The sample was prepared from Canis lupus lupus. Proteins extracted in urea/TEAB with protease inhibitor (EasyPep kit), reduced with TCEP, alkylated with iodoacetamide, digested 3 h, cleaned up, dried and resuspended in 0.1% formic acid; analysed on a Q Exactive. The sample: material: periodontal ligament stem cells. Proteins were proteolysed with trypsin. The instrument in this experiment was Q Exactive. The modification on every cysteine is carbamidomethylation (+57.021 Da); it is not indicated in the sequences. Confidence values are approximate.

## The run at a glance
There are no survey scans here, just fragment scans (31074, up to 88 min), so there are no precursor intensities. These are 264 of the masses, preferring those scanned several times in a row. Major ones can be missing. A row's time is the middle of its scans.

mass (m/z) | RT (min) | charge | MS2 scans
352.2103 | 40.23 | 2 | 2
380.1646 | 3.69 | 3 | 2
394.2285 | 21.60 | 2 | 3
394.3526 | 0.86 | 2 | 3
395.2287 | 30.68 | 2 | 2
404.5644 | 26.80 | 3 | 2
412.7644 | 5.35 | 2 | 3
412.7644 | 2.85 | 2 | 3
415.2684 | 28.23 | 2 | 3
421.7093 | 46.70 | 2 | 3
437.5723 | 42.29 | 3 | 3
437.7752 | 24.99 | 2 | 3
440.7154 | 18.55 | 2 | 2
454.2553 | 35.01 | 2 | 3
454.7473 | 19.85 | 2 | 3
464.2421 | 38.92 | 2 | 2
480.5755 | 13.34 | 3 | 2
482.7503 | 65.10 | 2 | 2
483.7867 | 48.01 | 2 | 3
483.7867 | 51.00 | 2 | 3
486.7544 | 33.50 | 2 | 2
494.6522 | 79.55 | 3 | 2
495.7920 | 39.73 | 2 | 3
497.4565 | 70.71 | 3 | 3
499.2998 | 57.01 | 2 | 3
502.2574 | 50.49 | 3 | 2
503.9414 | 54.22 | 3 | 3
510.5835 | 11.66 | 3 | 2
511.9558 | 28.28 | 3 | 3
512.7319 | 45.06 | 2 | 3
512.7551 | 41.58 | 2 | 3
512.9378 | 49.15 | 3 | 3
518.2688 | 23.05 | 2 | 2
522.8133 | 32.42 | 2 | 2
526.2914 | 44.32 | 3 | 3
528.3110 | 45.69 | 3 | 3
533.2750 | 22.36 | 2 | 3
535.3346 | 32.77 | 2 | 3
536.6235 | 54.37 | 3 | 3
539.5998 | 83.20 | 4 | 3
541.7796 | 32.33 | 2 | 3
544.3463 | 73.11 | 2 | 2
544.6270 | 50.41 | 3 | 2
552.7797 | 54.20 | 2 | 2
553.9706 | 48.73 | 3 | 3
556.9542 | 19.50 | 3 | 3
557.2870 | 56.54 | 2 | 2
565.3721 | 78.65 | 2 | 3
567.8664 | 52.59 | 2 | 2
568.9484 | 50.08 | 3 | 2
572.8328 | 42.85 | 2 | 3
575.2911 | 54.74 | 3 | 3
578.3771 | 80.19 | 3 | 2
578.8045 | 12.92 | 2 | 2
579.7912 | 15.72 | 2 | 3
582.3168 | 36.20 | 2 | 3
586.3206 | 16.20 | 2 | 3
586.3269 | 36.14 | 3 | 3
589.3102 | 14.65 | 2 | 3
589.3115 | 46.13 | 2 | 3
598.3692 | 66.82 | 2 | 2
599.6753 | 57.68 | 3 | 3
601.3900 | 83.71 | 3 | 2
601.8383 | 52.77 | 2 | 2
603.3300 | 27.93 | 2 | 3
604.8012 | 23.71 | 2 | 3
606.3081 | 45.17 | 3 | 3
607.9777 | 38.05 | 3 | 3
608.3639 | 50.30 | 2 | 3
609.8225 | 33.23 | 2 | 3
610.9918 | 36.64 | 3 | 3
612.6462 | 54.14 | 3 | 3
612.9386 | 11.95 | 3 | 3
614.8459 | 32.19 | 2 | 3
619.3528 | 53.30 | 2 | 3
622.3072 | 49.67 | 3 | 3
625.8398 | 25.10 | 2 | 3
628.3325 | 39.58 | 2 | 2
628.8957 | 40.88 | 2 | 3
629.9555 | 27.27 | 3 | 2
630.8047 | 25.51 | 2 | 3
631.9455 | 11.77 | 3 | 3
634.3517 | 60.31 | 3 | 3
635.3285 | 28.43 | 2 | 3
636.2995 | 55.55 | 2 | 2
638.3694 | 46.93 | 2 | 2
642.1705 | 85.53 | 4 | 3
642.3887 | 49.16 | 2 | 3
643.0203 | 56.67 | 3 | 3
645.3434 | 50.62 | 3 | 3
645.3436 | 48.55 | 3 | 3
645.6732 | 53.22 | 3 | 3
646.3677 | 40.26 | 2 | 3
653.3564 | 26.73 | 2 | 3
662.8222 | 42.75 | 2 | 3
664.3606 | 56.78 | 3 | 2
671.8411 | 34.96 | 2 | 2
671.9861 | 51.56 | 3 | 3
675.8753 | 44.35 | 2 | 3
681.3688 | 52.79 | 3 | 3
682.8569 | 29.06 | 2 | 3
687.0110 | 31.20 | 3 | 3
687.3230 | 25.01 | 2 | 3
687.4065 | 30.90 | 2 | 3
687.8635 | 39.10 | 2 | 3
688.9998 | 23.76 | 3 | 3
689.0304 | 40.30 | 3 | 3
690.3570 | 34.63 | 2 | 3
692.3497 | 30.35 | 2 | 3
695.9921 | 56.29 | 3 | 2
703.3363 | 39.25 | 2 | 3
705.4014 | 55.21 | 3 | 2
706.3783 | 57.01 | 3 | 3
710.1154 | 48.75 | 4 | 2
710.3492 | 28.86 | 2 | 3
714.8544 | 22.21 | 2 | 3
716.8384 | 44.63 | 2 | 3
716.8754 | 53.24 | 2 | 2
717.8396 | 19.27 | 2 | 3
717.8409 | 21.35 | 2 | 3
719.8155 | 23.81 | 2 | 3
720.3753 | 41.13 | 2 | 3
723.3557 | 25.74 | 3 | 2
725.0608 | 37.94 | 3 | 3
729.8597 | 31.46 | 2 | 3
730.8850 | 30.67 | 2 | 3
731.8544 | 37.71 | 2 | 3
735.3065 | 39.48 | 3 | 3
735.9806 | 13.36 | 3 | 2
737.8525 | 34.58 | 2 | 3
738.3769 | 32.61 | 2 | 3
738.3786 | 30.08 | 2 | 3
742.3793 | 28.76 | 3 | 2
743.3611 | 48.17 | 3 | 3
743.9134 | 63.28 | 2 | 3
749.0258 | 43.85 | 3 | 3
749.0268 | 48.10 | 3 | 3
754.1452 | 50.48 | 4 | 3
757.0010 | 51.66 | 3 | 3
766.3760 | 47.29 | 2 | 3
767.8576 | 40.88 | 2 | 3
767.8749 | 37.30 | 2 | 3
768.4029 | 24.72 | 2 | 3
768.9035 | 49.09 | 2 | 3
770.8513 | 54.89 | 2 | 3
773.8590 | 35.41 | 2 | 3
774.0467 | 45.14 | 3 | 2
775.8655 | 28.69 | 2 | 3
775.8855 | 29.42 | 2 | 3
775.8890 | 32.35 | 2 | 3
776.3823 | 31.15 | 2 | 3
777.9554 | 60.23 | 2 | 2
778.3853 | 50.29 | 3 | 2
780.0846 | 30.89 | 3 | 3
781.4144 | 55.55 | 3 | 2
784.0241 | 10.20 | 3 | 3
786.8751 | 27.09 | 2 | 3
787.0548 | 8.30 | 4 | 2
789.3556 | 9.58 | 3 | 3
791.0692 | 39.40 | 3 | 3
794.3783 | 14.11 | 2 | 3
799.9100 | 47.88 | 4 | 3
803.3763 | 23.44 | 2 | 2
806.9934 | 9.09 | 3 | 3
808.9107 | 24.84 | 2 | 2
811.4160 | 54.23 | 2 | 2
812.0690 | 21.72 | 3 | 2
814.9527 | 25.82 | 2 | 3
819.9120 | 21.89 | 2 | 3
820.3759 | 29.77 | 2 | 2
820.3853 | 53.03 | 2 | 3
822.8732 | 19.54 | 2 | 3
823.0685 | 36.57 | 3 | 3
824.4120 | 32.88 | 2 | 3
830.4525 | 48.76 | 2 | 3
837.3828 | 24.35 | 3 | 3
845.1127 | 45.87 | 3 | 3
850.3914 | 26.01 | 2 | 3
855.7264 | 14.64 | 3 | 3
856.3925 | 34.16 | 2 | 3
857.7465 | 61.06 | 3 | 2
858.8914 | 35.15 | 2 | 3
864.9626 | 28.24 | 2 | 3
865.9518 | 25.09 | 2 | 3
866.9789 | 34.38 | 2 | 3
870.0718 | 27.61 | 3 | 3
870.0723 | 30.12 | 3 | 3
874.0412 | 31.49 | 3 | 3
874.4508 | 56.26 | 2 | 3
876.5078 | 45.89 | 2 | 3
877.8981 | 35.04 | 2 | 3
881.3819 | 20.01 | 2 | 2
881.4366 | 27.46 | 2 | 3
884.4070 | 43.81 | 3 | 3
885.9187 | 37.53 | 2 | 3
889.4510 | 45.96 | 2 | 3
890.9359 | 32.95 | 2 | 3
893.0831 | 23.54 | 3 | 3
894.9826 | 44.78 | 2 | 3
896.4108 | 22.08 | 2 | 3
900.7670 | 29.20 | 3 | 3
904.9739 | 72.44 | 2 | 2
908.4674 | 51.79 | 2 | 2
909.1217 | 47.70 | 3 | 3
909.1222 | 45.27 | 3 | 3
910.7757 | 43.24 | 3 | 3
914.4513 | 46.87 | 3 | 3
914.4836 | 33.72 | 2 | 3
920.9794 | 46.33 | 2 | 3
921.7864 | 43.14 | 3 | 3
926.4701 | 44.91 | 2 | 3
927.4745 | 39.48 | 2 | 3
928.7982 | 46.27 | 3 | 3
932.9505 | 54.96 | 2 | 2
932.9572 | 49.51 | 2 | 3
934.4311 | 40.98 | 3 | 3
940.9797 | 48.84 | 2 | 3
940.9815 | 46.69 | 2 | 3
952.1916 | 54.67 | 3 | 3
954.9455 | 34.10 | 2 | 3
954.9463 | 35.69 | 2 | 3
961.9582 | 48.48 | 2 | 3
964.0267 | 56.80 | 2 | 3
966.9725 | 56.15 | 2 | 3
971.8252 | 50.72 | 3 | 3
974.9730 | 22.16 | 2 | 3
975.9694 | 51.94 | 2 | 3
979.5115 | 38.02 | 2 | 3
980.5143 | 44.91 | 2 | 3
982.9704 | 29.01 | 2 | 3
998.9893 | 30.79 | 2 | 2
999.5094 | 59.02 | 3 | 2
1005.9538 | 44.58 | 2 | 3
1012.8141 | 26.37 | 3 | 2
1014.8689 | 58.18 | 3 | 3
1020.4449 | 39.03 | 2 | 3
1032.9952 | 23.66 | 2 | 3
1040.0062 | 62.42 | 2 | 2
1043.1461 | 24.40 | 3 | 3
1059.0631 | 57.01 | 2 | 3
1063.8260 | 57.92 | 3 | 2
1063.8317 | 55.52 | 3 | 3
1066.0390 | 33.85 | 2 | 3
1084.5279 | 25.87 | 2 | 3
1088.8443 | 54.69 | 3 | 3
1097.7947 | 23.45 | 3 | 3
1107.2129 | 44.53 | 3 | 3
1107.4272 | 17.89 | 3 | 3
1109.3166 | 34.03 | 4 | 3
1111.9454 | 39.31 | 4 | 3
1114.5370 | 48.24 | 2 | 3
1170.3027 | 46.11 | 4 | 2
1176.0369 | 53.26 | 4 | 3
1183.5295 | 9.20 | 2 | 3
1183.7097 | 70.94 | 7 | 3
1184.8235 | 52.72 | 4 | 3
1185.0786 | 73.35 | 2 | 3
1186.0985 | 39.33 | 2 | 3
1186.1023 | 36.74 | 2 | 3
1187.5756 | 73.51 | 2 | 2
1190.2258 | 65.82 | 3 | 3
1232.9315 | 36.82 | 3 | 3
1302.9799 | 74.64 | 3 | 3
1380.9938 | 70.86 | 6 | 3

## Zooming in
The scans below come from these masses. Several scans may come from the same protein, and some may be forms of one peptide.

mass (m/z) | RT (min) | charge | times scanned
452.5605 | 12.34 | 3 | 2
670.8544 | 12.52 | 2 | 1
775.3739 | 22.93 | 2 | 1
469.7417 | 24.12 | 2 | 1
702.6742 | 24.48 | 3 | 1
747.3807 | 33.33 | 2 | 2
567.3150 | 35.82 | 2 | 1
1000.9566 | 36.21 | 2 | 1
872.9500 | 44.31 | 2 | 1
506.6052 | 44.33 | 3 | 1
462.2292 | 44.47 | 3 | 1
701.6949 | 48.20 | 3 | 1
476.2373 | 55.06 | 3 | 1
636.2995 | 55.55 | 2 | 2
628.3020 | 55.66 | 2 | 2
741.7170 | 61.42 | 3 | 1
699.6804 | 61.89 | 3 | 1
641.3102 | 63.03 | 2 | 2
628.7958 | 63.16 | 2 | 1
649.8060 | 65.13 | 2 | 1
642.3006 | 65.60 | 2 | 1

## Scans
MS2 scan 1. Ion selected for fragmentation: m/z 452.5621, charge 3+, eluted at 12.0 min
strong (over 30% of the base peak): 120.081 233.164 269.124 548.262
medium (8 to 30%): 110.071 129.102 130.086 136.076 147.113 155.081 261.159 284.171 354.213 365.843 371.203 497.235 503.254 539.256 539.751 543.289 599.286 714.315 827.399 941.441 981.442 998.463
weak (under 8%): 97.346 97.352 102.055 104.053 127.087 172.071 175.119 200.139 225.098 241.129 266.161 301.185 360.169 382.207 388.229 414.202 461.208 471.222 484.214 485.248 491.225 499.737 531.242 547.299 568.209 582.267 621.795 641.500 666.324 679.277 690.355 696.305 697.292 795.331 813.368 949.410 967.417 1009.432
Proposed sequence: IFPGNLDNNSHK (very high, 99%)
Interpreted peaks: 147.11 [y1], 284.17 [y2], 371.20 [y3], 485.25 [y4], 599.29 [y5], 714.32 [y6], 827.40 [y7], 414.20 [y7^2], 941.44 [y8], 471.22 [y8^2], 998.46 [y9], 499.74 [y9^2], 548.26 [y10^2], 365.84 [y10^3], 621.80 [y11^2], 261.16 [b2], 129.10 [y1-18], 130.09 [y1-17], 266.16 [y2-18], 582.27 [y5-17], 696.31 [y6-18], 697.29 [y6-17], 981.44 [y9-17], 491.23 [y9-17^2], 539.26 [y10-18^2], 539.75 [y10-17^2], 233.16 [a2], 127.09 [int. PG-28], 155.08 [int. PG], 172.07 [int. GN], 225.10 [int. SH], 269.12 [int. PGN], 382.21 [int. PGNL], 497.24 [int. PGNLD], 110.07 [imm. H], 120.08 [imm. F]

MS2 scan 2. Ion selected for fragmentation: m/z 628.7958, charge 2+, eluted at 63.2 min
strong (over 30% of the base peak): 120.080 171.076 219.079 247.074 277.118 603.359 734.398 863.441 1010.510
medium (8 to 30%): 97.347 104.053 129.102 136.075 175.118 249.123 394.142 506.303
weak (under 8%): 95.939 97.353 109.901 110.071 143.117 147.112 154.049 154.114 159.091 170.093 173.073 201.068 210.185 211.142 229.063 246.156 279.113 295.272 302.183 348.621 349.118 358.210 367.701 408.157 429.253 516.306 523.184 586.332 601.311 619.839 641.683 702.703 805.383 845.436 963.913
Proposed sequence: N[Deamidated]MFEMPFLAR (very high, 99%)
Interpreted peaks: 175.12 [y1], 246.16 [y2], 506.30 [y4], 603.36 [y5], 302.18 [y5^2], 734.40 [y6], 367.70 [y6^2], 863.44 [y7], 1010.51 [y8], 247.07 [b2], 394.14 [b3], 523.18 [b4], 586.33 [y5-17], 845.44 [y7-18], 229.06 [b2-18], 219.08 [a2], 249.12 [int. FE-28], 277.12 [int. FE], 279.11 [int. MF], 358.21 [int. PFL], 408.16 [int. MFE], 104.05 [imm. M], 120.08 [imm. F]

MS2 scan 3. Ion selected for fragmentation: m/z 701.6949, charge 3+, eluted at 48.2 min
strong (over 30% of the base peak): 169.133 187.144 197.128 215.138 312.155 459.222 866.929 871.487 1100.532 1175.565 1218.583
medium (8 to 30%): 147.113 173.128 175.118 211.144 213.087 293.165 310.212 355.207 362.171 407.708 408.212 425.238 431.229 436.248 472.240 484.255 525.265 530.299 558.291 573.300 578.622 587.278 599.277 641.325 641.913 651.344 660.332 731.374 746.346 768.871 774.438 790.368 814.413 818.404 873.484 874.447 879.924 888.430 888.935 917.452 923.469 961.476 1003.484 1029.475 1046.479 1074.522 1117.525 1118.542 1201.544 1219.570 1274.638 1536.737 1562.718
Proposed sequence: no peptide assigned

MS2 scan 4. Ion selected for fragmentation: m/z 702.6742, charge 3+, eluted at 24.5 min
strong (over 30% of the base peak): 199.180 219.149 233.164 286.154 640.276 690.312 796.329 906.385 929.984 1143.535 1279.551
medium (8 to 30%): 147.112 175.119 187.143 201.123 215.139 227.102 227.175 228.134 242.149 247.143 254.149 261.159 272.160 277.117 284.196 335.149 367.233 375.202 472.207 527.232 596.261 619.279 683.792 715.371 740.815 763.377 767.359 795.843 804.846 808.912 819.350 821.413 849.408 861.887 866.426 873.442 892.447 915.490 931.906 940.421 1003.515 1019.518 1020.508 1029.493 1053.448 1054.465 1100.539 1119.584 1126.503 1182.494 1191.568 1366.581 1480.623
Proposed sequence: IIGTLQNSPEFSEAFHCR (very high, 99%)
Interpreted peaks: 175.12 [y1], 335.15 [y2], 472.21 [y3], 619.28 [y4], 690.31 [y5], 819.35 [y6], 906.39 [y7], 1053.45 [y8], 527.23 [y8^2], 1182.49 [y9], 1279.55 [y10], 640.28 [y10^2], 1366.58 [y11], 683.79 [y11^2], 1480.62 [y12], 740.82 [y12^2], 804.85 [y13^2], 940.42 [y16^2], 227.18 [b2], 284.20 [b3], 795.84 [y13-18^2], 796.33 [y13-17^2], 931.91 [y16-17^2], 367.23 [b4-18], 199.18 [a2], 187.14 [int. TL-28], 215.14 [int. TL], 227.10 [int. PE], 242.15 [int. LQ], 254.15 [int. IGT-18], 272.16 [int. IGT], 277.12 [int. EF]

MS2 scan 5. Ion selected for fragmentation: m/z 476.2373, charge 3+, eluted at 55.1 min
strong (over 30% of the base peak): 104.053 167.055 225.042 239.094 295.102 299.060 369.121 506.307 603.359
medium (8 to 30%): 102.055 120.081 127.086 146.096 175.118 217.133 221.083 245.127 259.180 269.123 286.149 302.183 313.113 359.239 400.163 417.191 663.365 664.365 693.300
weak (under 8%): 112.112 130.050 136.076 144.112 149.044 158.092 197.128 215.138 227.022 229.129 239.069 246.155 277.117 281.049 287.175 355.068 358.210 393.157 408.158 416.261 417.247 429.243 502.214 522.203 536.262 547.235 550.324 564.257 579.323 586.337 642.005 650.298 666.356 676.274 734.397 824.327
Against scan 2, the neutral mass is about 170.11 Da heavier. Recurring here: that scan's y1, y2, y4, y5, y5^2 and y6. Shifted by that mass: scan 2's b2 to 417.19 (b3 here), b3 to 564.26 (b4 here), b4 to 693.30 (b5 here).
Proposed sequence: K[Carbamyl]NMFEMPFLAR (low, 60%) or [Carbamyl]-KNMFEMPFLAR (very low, 25%)
The site of the modification is ambiguous.
Interpreted peaks, assuming the first: 175.12 [y1], 246.16 [y2], 359.24 [y3], 506.31 [y4], 603.36 [y5], 302.18 [y5^2], 734.40 [y6], 286.15 [b2], 417.19 [b3], 564.26 [b4], 693.30 [b5], 158.09 [y1-17], 229.13 [y2-17], 586.34 [y5-17], 269.12 [b2-17], 400.16 [b3-17], 547.24 [b4-17], 676.27 [b5-17], 144.11 [a1], 536.26 [a4], 217.13 [int. PF-28], 245.13 [int. PF], 277.12 [int. FE], 358.21 [int. PFL], 393.16 [int. NMF], 408.16 [int. MFE], 522.20 [int. NMFE], 102.06 [imm. E], 104.05 [imm. M], 120.08 [imm. F]

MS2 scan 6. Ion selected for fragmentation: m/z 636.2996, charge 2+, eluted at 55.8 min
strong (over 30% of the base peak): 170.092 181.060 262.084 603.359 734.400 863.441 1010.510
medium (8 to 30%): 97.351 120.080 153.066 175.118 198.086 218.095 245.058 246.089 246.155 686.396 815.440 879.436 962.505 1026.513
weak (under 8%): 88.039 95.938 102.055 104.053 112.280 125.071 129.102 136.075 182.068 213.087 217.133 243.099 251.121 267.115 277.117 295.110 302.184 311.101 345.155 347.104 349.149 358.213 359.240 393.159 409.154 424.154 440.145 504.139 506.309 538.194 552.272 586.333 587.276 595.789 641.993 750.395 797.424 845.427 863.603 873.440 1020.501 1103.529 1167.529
Compared with scan 2, this peptide measures about 15.01 Da heavier. Shared peaks include scan 2's y1, y2, y4, y5, y5^2, y6, y7 and y8. Shifted by that mass: that scan's b2 to 262.08, b3 to 409.15, b4 to 538.19.
Proposed sequence: NM[Oxidation]FEMPFLAR (very high, 99%)
Interpreted peaks: 175.12 [y1], 246.16 [y2], 359.24 [y3], 506.31 [y4], 603.36 [y5], 302.18 [y5^2], 734.40 [y6], 863.44 [y7], 1010.51 [y8], 262.08 [b2], 409.15 [b3], 538.19 [b4], 586.33 [y5-17], 845.43 [y7-18], 198.09 [b2-64], 245.06 [b2-17], 345.16 [b3-64], 267.12 [int. M[Oxidation]F-28], 277.12 [int. FE], 295.11 [int. M[Oxidation]F], 358.21 [int. PFL], 424.15 [int. M[Oxidation]FE], 102.06 [imm. E], 104.05 [imm. M], 120.08 [imm. F]

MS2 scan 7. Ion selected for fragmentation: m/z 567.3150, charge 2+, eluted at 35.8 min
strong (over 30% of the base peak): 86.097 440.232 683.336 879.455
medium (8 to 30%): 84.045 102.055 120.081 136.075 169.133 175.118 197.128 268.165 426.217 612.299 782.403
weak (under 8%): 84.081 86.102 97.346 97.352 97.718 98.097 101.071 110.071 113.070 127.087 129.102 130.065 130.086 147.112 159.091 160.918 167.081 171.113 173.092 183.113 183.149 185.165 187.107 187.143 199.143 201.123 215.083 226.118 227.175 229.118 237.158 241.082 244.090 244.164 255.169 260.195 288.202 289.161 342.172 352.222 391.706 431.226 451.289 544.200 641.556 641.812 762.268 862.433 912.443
Proposed sequence: [Formyl]-ILPVAWHNR (moderate, 75%)
Interpreted peaks: 175.12 [y1], 289.16 [y2], 426.22 [y3], 612.30 [y4], 683.34 [y5], 342.17 [y5^2], 782.40 [y6], 391.71 [y6^2], 879.46 [y7], 440.23 [y7^2], 255.17 [b2], 352.22 [b3], 451.29 [b4], 862.43 [y7-17], 237.16 [b2-18], 227.18 [a2], 169.13 [int. PV-28], 171.11 [int. VA], 197.13 [int. PV], 268.17 [int. PVA], 86.10 [imm. L/I], 110.07 [imm. H], 159.09 [imm. W]

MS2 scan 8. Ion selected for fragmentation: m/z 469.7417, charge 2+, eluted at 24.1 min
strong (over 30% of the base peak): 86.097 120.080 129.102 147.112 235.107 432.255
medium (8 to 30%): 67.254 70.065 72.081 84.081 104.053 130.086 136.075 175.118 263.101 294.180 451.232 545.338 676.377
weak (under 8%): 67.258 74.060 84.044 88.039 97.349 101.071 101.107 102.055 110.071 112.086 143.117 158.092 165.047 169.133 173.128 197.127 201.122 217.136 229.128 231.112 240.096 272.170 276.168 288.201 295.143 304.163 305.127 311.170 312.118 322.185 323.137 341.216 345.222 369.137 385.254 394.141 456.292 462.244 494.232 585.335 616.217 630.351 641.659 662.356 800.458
Proposed sequence: DFMISVAR (very high, 99%)
Interpreted peaks: 175.12 [y1], 345.22 [y3], 432.26 [y4], 545.34 [y5], 676.38 [y6], 263.10 [b2], 394.14 [b3], 158.09 [y1-17], 229.13 [y2-17], 88.04 [a1], 235.11 [a2], 173.13 [int. IS-28], 201.12 [int. IS], 72.08 [imm. V], 86.10 [imm. L/I], 104.05 [imm. M], 112.09 [imm. R-17], 120.08 [imm. F]

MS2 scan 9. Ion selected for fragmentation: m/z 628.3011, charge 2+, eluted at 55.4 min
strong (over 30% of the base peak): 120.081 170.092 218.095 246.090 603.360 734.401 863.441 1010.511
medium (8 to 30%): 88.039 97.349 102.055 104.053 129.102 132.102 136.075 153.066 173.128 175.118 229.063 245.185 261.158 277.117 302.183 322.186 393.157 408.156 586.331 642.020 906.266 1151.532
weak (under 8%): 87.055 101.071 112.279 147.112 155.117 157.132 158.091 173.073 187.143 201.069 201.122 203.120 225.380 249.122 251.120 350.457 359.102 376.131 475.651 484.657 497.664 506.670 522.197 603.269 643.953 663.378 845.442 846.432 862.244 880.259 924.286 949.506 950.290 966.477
Compared with scan 2, the neutral mass is about 0.99 Da lighter. Recurring here: scan 2's y1, y5, y5^2, y6, y7 and y8. Shifted by that mass: that scan's b2 to 246.09, b3 to 393.16, b4 to 522.20.
Proposed sequence: NMFEMPFLAR (very high, 99%)
Interpreted peaks: 175.12 [y1], 603.36 [y5], 302.18 [y5^2], 734.40 [y6], 863.44 [y7], 1010.51 [y8], 246.09 [b2], 393.16 [b3], 522.20 [b4], 158.09 [y1-17], 586.33 [y5-17], 845.44 [y7-18], 229.06 [b2-17], 376.13 [b3-17], 87.06 [a1], 218.10 [a2], 249.12 [int. FE-28], 261.16 [int. FL], 277.12 [int. FE], 408.16 [int. MFE], 102.06 [imm. E], 104.05 [imm. M], 120.08 [imm. F]

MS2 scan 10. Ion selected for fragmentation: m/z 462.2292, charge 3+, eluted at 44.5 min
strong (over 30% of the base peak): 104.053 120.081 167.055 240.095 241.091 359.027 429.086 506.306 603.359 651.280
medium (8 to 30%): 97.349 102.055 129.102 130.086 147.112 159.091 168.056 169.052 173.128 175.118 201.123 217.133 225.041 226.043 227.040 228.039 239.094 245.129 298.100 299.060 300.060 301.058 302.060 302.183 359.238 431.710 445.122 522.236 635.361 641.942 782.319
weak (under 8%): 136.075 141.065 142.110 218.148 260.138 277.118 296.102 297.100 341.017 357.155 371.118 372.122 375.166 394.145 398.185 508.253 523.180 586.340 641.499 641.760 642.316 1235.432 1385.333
Against scan 2, this peptide measures about 128.09 Da heavier. Shared peaks include scan 2's y1, y4, y5 and y5^2. Shifted by that mass: scan 2's b2 to 375.17 (b3 here), b3 to 522.24 (b4 here), b4 to 651.28 (b5 here).
Proposed sequence: KN[Deamidated]MFEMPFLAR (very high, 98%)
Interpreted peaks: 175.12 [y1], 359.24 [y3], 506.31 [y4], 603.36 [y5], 302.18 [y5^2], 375.17 [b3], 522.24 [b4], 651.28 [b5], 782.32 [b6], 357.16 [b3-18], 523.18 [int. N[Deamidated]MFE], 102.06 [imm. E], 104.05 [imm. M], 120.08 [imm. F]

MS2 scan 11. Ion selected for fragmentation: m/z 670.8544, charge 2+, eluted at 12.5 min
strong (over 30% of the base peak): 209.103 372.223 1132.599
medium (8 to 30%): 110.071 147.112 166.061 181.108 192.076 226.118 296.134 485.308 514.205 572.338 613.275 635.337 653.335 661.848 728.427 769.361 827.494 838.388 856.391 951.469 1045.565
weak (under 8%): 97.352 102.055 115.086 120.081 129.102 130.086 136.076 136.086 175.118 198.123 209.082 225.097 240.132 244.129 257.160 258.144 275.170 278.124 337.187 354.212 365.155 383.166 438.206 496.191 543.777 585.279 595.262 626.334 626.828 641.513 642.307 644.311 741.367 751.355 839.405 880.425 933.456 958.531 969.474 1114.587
Proposed sequence: AHSSMVGVSLPQK (very high, 99%)
Interpreted peaks: 147.11 [y1], 275.17 [y2], 372.22 [y3], 485.31 [y4], 572.34 [y5], 728.43 [y7], 827.49 [y8], 958.53 [y9], 1045.57 [y10], 1132.60 [y11], 635.34 [y12^2], 209.10 [b2], 296.13 [b3], 383.17 [b4], 514.21 [b5], 613.28 [b6], 769.36 [b8], 856.39 [b9], 969.47 [b10], 129.10 [y1-18], 130.09 [y1-17], 257.16 [y2-18], 258.14 [y2-17], 354.21 [y3-18], 1114.59 [y11-18], 278.12 [b3-18], 365.16 [b4-18], 496.19 [b5-18], 595.26 [b6-18], 751.36 [b8-18], 838.39 [b9-18], 951.47 [b10-18], 181.11 [a2], 585.28 [a6], 741.37 [a8], 661.85 [precursor-18^2], 198.12 [int. PQ-28], 225.10 [int. HS], 226.12 [int. PQ], 244.13 [int. GVS], 110.07 [imm. H]

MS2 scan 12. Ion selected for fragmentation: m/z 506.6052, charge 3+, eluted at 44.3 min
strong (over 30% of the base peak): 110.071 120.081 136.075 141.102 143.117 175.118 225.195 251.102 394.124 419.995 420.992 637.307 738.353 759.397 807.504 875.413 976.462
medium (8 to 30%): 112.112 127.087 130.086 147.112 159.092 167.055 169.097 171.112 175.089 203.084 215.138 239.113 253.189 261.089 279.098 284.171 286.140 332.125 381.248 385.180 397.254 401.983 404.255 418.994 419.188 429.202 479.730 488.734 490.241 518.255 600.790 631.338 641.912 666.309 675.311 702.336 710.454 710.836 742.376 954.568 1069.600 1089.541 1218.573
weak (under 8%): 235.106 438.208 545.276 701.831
Proposed sequence: GIDYDFPSLILHK (very high, 99%)
Interpreted peaks: 147.11 [y1], 284.17 [y2], 397.25 [y3], 710.45 [y6], 807.50 [y7], 404.26 [y7^2], 954.57 [y8], 1069.60 [y9], 171.11 [b2], 286.14 [b3], 130.09 [y1-17], 143.12 [a2], 759.40 [precursor^2], 394.12 [int. DYD], 110.07 [imm. H], 120.08 [imm. F], 136.08 [imm. Y]

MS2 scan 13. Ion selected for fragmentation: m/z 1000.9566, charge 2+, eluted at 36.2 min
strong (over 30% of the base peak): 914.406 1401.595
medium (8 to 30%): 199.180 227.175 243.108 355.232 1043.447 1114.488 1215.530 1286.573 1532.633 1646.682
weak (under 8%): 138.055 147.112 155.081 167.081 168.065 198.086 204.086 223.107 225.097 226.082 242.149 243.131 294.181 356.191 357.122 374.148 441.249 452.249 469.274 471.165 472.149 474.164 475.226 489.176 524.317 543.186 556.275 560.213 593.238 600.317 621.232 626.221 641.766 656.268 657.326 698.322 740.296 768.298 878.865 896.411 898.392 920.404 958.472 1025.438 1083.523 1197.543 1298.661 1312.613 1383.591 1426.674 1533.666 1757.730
Proposed sequence: LIQNMDATAEPCTDFFK (very high, 99%)
Interpreted peaks: 147.11 [y1], 294.18 [y2], 441.25 [y3], 556.28 [y4], 657.33 [y5], 914.41 [y7], 1043.45 [y8], 1114.49 [y9], 1215.53 [y10], 1286.57 [y11], 1401.60 [y12], 1532.63 [y13], 1646.68 [y14], 227.18 [b2], 355.23 [b3], 469.27 [b4], 600.32 [b5], 958.47 [b9], 1025.44 [y8-18], 1383.59 [y12-18], 1757.73 [y15-17], 878.87 [y15-18^2], 452.25 [b4-17], 698.32 [b6-17], 199.18 [a2], 242.15 [int. IQ], 243.11 [int. QN], 356.19 [int. IQN], 374.15 [int. QNM], 474.16 [int. PCTD], 489.18 [int. QNMD], 621.23 [int. PCTDF], 768.30 [int. PCTDFF]

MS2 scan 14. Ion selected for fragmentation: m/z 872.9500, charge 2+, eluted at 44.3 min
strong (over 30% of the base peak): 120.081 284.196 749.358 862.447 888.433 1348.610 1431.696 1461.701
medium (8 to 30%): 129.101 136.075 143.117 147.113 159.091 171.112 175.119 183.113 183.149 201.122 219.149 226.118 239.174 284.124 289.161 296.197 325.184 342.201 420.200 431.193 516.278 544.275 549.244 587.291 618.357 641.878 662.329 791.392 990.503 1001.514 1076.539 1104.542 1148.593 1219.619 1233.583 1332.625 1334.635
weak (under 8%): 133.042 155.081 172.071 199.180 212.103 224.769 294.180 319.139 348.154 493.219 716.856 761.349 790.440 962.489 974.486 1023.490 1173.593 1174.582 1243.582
Proposed sequence: GLLIDENQLSLEMNR (very high, 99%)
Interpreted peaks: 175.12 [y1], 289.16 [y2], 420.20 [y3], 549.24 [y4], 662.33 [y5], 749.36 [y6], 862.45 [y7], 990.50 [y8], 1104.54 [y9], 1233.58 [y10], 1348.61 [y11], 1461.70 [y12], 171.11 [b2], 284.20 [b3], 143.12 [a2], 342.20 [int. LID]

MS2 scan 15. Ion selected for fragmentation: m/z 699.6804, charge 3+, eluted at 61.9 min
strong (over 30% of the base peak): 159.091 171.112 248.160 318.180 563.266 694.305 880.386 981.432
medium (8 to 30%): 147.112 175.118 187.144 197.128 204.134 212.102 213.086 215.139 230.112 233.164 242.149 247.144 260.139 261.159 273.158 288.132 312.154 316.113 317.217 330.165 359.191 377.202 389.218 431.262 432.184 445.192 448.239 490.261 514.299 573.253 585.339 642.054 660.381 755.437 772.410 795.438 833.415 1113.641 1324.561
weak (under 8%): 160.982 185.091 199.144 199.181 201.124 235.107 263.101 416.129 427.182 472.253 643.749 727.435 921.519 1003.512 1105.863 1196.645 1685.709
Proposed sequence: AVFIQTLDDLTWMDAETK (very high, 99%)
Interpreted peaks: 147.11 [y1], 248.16 [y2], 377.20 [y3], 448.24 [y4], 563.27 [y5], 694.31 [y6], 880.39 [y7], 981.43 [y8], 1324.56 [y11], 171.11 [b2], 318.18 [b3], 431.26 [b4], 1003.51 [b9], 359.19 [y3-18], 432.18 [y7-17^2], 755.44 [b7-18], 187.14 [int. TL-28], 197.13 [int. TL-18], 212.10 [int. QT-18], 215.14 [int. TL], 230.11 [int. QT], 233.16 [int. FI-28], 242.15 [int. IQ], 247.14 [int. VF], 260.14 [int. TW-28], 261.16 [int. FI], 288.13 [int. TW], 312.15 [int. TLD-18], 316.11 [int. DAE], 330.17 [int. TLD], 389.22 [int. FIQ], 445.19 [int. TLDD], 490.26 [int. FIQT], 159.09 [imm. W]

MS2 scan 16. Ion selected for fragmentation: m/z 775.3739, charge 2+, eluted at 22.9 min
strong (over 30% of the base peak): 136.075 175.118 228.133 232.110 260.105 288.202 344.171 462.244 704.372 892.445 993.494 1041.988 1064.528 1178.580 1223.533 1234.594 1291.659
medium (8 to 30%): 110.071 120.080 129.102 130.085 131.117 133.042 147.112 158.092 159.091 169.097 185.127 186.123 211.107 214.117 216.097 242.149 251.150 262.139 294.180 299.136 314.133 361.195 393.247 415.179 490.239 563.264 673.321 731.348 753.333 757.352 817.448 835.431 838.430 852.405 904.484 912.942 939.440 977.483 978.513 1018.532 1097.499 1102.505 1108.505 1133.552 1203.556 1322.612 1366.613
Proposed sequence: INVDDEDNEIVFK (very high, 99%)
Interpreted peaks: 147.11 [y1], 294.18 [y2], 393.25 [y3], 993.49 [y8], 1108.51 [y9], 1223.53 [y10], 1322.61 [y11], 228.13 [b2], 129.10 [y1-18], 130.09 [y1-17], 211.11 [b2-17], 120.08 [imm. F]

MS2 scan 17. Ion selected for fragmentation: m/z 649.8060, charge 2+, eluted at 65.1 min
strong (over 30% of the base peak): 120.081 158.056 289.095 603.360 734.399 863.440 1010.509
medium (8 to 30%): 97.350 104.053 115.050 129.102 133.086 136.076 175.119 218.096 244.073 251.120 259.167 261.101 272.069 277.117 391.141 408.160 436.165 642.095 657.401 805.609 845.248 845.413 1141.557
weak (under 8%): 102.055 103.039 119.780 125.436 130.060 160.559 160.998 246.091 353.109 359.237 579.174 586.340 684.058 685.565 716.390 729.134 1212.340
Relative to scan 9, this peptide measures about 43.01 Da heavier. The peaks in common include scan 9's y1, y5, y6, y7 and y8. Moved by the same mass: that scan's b2 to 289.10, b3 to 436.17.
Proposed sequence: [Carbamyl]-NMFEMPFLAR (high, 85%)
Interpreted peaks: 175.12 [y1], 359.24 [y3], 603.36 [y5], 734.40 [y6], 863.44 [y7], 1010.51 [y8], 1141.56 [y9], 158.06 [b1], 289.10 [b2], 436.17 [b3], 272.07 [b2-17], 130.06 [a1], 261.10 [a2], 277.12 [int. FE], 408.16 [int. MFE], 102.06 [imm. E], 104.05 [imm. M], 120.08 [imm. F]

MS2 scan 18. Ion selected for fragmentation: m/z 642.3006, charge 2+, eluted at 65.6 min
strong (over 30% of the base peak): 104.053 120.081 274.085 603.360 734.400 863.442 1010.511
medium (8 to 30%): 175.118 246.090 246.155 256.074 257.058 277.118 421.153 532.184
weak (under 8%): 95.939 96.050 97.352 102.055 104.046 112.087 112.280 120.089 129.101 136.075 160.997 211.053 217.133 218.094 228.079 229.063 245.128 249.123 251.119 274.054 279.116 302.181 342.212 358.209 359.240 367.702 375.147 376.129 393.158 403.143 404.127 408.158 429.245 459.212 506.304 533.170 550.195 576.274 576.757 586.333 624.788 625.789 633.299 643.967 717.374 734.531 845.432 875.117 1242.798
Proposed sequence: [Formyl]-NMFEMPFLAR (very low, 25%)
Interpreted peaks: 175.12 [y1], 246.16 [y2], 359.24 [y3], 506.30 [y4], 603.36 [y5], 302.18 [y5^2], 734.40 [y6], 367.70 [y6^2], 863.44 [y7], 1010.51 [y8], 274.09 [b2], 421.15 [b3], 550.20 [b4], 342.21 [y3-17], 586.33 [y5-17], 717.37 [y6-17], 845.43 [y7-18], 256.07 [b2-18], 257.06 [b2-17], 403.14 [b3-18], 404.13 [b3-17], 532.18 [b4-18], 533.17 [b4-17], 246.09 [a2], 393.16 [a3], 633.30 [precursor-18^2], 217.13 [int. PF-28], 245.13 [int. PF], 249.12 [int. FE-28], 251.12 [int. MF-28], 277.12 [int. FE], 279.12 [int. MF], 358.21 [int. PFL], 408.16 [int. MFE], 429.25 [int. PFLA], 102.06 [imm. E], 104.05 [imm. M], 112.09 [imm. R-17], 120.08 [imm. F]

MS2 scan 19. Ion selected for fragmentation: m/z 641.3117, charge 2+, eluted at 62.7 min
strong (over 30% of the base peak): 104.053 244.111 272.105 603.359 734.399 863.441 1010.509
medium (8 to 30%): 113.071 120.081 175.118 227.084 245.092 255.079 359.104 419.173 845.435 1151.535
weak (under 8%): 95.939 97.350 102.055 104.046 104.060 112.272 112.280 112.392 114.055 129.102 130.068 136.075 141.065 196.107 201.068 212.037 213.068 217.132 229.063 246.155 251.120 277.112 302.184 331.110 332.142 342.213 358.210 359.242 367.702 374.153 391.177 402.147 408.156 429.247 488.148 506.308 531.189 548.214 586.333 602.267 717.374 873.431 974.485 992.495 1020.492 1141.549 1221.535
Relative to scan 9, this peptide measures about 26.02 Da heavier. Shared peaks include that scan's y1, y5, y5^2, y6, y7 and y8. Shifted by that mass: scan 9's b2 to 272.11, b3 to 419.17, b4 to 548.21.
Proposed sequence: [Delta:H(2)C(2)]-NMFEMPFLAR (low, 55%)
Interpreted peaks: 175.12 [y1], 246.16 [y2], 359.24 [y3], 506.31 [y4], 603.36 [y5], 302.18 [y5^2], 734.40 [y6], 367.70 [y6^2], 863.44 [y7], 1010.51 [y8], 1141.55 [y9], 141.07 [b1], 272.11 [b2], 419.17 [b3], 548.21 [b4], 342.21 [y3-17], 586.33 [y5-17], 717.37 [y6-17], 845.44 [y7-18], 992.50 [y8-18], 255.08 [b2-17], 402.15 [b3-17], 531.19 [b4-17], 113.07 [a1], 244.11 [a2], 391.18 [a3], 358.21 [int. PFL], 408.16 [int. MFE], 429.25 [int. PFLA], 102.06 [imm. E], 104.05 [imm. M], 120.08 [imm. F]

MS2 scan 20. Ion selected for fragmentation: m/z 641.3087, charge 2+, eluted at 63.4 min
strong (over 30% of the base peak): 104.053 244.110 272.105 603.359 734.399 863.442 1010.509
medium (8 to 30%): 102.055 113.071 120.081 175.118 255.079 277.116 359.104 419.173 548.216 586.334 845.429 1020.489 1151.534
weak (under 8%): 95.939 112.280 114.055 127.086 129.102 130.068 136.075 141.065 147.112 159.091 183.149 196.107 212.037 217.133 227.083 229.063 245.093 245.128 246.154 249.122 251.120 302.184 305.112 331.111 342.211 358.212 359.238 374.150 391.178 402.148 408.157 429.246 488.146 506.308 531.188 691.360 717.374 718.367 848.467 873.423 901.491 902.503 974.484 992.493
Against scan 9, the neutral mass is about 26.02 Da heavier. Recurring here: scan 9's y1, y5, y5^2, y6, y7 and y8. Shifted by that mass: scan 9's b2 to 272.11, b3 to 419.17, b4 to 548.22.
Proposed sequence: [Delta:H(2)C(2)]-NMFEMPFLAR (low, 60%)
Interpreted peaks: 175.12 [y1], 246.15 [y2], 359.24 [y3], 506.31 [y4], 603.36 [y5], 302.18 [y5^2], 734.40 [y6], 863.44 [y7], 1010.51 [y8], 141.07 [b1], 272.11 [b2], 419.17 [b3], 548.22 [b4], 342.21 [y3-17], 586.33 [y5-17], 717.37 [y6-17], 845.43 [y7-18], 992.49 [y8-18], 255.08 [b2-17], 402.15 [b3-17], 531.19 [b4-17], 113.07 [a1], 244.11 [a2], 391.18 [a3], 217.13 [int. PF-28], 245.13 [int. PF], 249.12 [int. FE-28], 277.12 [int. FE], 358.21 [int. PFL], 408.16 [int. MFE], 429.25 [int. PFLA], 102.06 [imm. E], 104.05 [imm. M], 120.08 [imm. F]

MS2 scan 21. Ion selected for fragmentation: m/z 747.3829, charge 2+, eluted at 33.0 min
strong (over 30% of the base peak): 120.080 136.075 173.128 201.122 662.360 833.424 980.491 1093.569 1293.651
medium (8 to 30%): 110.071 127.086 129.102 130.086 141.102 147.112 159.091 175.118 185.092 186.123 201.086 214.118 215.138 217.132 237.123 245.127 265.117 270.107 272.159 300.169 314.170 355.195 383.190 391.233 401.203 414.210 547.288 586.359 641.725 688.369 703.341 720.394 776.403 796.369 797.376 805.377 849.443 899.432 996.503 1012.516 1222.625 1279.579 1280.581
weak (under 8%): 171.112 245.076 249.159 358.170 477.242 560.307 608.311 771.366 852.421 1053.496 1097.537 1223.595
Proposed sequence: TVAEIFGNPNYLR (high, 90%)
Interpreted peaks: 175.12 [y1], 662.36 [y5], 776.40 [y6], 833.42 [y7], 980.49 [y8], 1093.57 [y9], 547.29 [y9^2], 1222.63 [y10], 1293.65 [y11], 201.12 [b2], 272.16 [b3], 401.20 [b4], 383.19 [b4-18], 173.13 [a2], 171.11 [int. VA], 201.09 [int. AE], 314.17 [int. AEI], 120.08 [imm. F], 136.08 [imm. Y]

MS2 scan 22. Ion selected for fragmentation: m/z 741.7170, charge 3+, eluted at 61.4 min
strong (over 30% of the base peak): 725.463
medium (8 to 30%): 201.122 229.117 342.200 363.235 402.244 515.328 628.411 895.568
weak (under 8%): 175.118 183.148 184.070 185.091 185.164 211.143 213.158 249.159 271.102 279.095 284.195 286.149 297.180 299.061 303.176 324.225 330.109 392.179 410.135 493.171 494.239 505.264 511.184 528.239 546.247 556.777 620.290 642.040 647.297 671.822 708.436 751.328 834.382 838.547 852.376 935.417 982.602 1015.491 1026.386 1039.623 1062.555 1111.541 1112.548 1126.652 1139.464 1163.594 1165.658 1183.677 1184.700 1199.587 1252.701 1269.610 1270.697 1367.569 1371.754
Proposed sequence: DLIYDMTTSGSGSGLPLLVQR (very high, 99%)
Interpreted peaks: 175.12 [y1], 303.18 [y2], 402.24 [y3], 515.33 [y4], 628.41 [y5], 725.46 [y6], 363.24 [y6^2], 838.55 [y7], 895.57 [y8], 982.60 [y9], 1039.62 [y10], 1126.65 [y11], 1183.68 [y12], 1270.70 [y13], 1371.75 [y14], 229.12 [b2], 342.20 [b3], 505.26 [b4], 620.29 [b5], 751.33 [b6], 852.38 [b7], 286.15 [y2-17], 708.44 [y6-17], 1165.66 [y12-18], 1252.70 [y13-18], 935.42 [b8-18], 1367.57 [b14-18], 201.12 [a2], 183.15 [int. LP-28], 185.16 [int. LV-28], 211.14 [int. LP], 213.16 [int. LV], 279.10 [int. YD], 324.23 [int. LPL], 392.18 [int. IYD], 410.14 [int. YDM], 511.18 [int. YDMT]

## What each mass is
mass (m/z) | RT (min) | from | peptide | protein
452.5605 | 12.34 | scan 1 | IFPGNLDNNSHK | Milk fat globule EGF and factor V/VIII domain containing (A0A8C0PTI4)
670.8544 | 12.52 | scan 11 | AHSSMVGVSLPQK | PGK1
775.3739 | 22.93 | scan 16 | INVDDEDNEIVFK | NIFK
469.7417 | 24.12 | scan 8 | DFMISVAR | MME
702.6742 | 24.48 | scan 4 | IIGTLQNSPEFSEAFHCR | MME
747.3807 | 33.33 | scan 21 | TVAEIFGNPNYLR | 26S proteasome non-ATPase regulatory subunit 5 (A0A8C0YVI8)
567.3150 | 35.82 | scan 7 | [Formyl]-ILPVAWHNR (uncertain) | Milk fat globule EGF and factor V/VIII domain containing (A0A8C0PTI4), if the peptide is right
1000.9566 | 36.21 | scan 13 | LIQNMDATAEPCTDFFK | MME
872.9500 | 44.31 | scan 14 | GLLIDENQLSLEMNR | MME
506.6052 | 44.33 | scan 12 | GIDYDFPSLILHK | NIFK
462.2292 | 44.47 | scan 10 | KN[Deamidated]MFEMPFLAR | Milk fat globule EGF and factor V/VIII domain containing (A0A8C0PTI4)
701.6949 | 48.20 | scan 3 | unassigned | -
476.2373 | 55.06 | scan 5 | K[Carbamyl]NMFEMPFLAR (site uncertain) | Milk fat globule EGF and factor V/VIII domain containing (A0A8C0PTI4)
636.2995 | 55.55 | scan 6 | NM[Oxidation]FEMPFLAR | Milk fat globule EGF and factor V/VIII domain containing (A0A8C0PTI4)
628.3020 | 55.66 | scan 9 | NMFEMPFLAR | Milk fat globule EGF and factor V/VIII domain containing (A0A8C0PTI4)
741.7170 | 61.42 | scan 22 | DLIYDMTTSGSGSGLPLLVQR | TGFBR1
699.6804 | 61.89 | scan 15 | AVFIQTLDDLTWMDAETK | MME
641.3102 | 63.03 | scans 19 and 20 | [Delta:H(2)C(2)]-NMFEMPFLAR (uncertain) | Milk fat globule EGF and factor V/VIII domain containing (A0A8C0PTI4), if the peptide is right
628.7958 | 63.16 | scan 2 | N[Deamidated]MFEMPFLAR | Milk fat globule EGF and factor V/VIII domain containing (A0A8C0PTI4)
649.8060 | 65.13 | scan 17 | [Carbamyl]-NMFEMPFLAR | Milk fat globule EGF and factor V/VIII domain containing (A0A8C0PTI4)
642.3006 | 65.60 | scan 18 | [Formyl]-NMFEMPFLAR (only a guess) | Milk fat globule EGF and factor V/VIII domain containing (A0A8C0PTI4), if the peptide is right

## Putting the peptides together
- Scans 1, 2, 5, 6, 9, 10 and 17: 3 peptides of Milk fat globule EGF and factor V/VIII domain containing (A0A8C0PTI4). These scans cover residues 373-395 of its 417 residues. Scans 7, 18, 19 and 20 may belong here too.
- Scans 4, 8, 13, 14 and 15: 5 peptides of Neprilysin (MME, A0A8C0NCZ0). These scans cover residues 89-105, 267-274, 281-295, 469-486 and 739-756 of its 770 residues.
- Scans 12 and 16: 2 peptides of Nucleolar protein interacting with the FHA domain of MKI67 (NIFK, A0A8P0N7I1). These scans cover residues 283-295 and 360-372 of its 401 residues.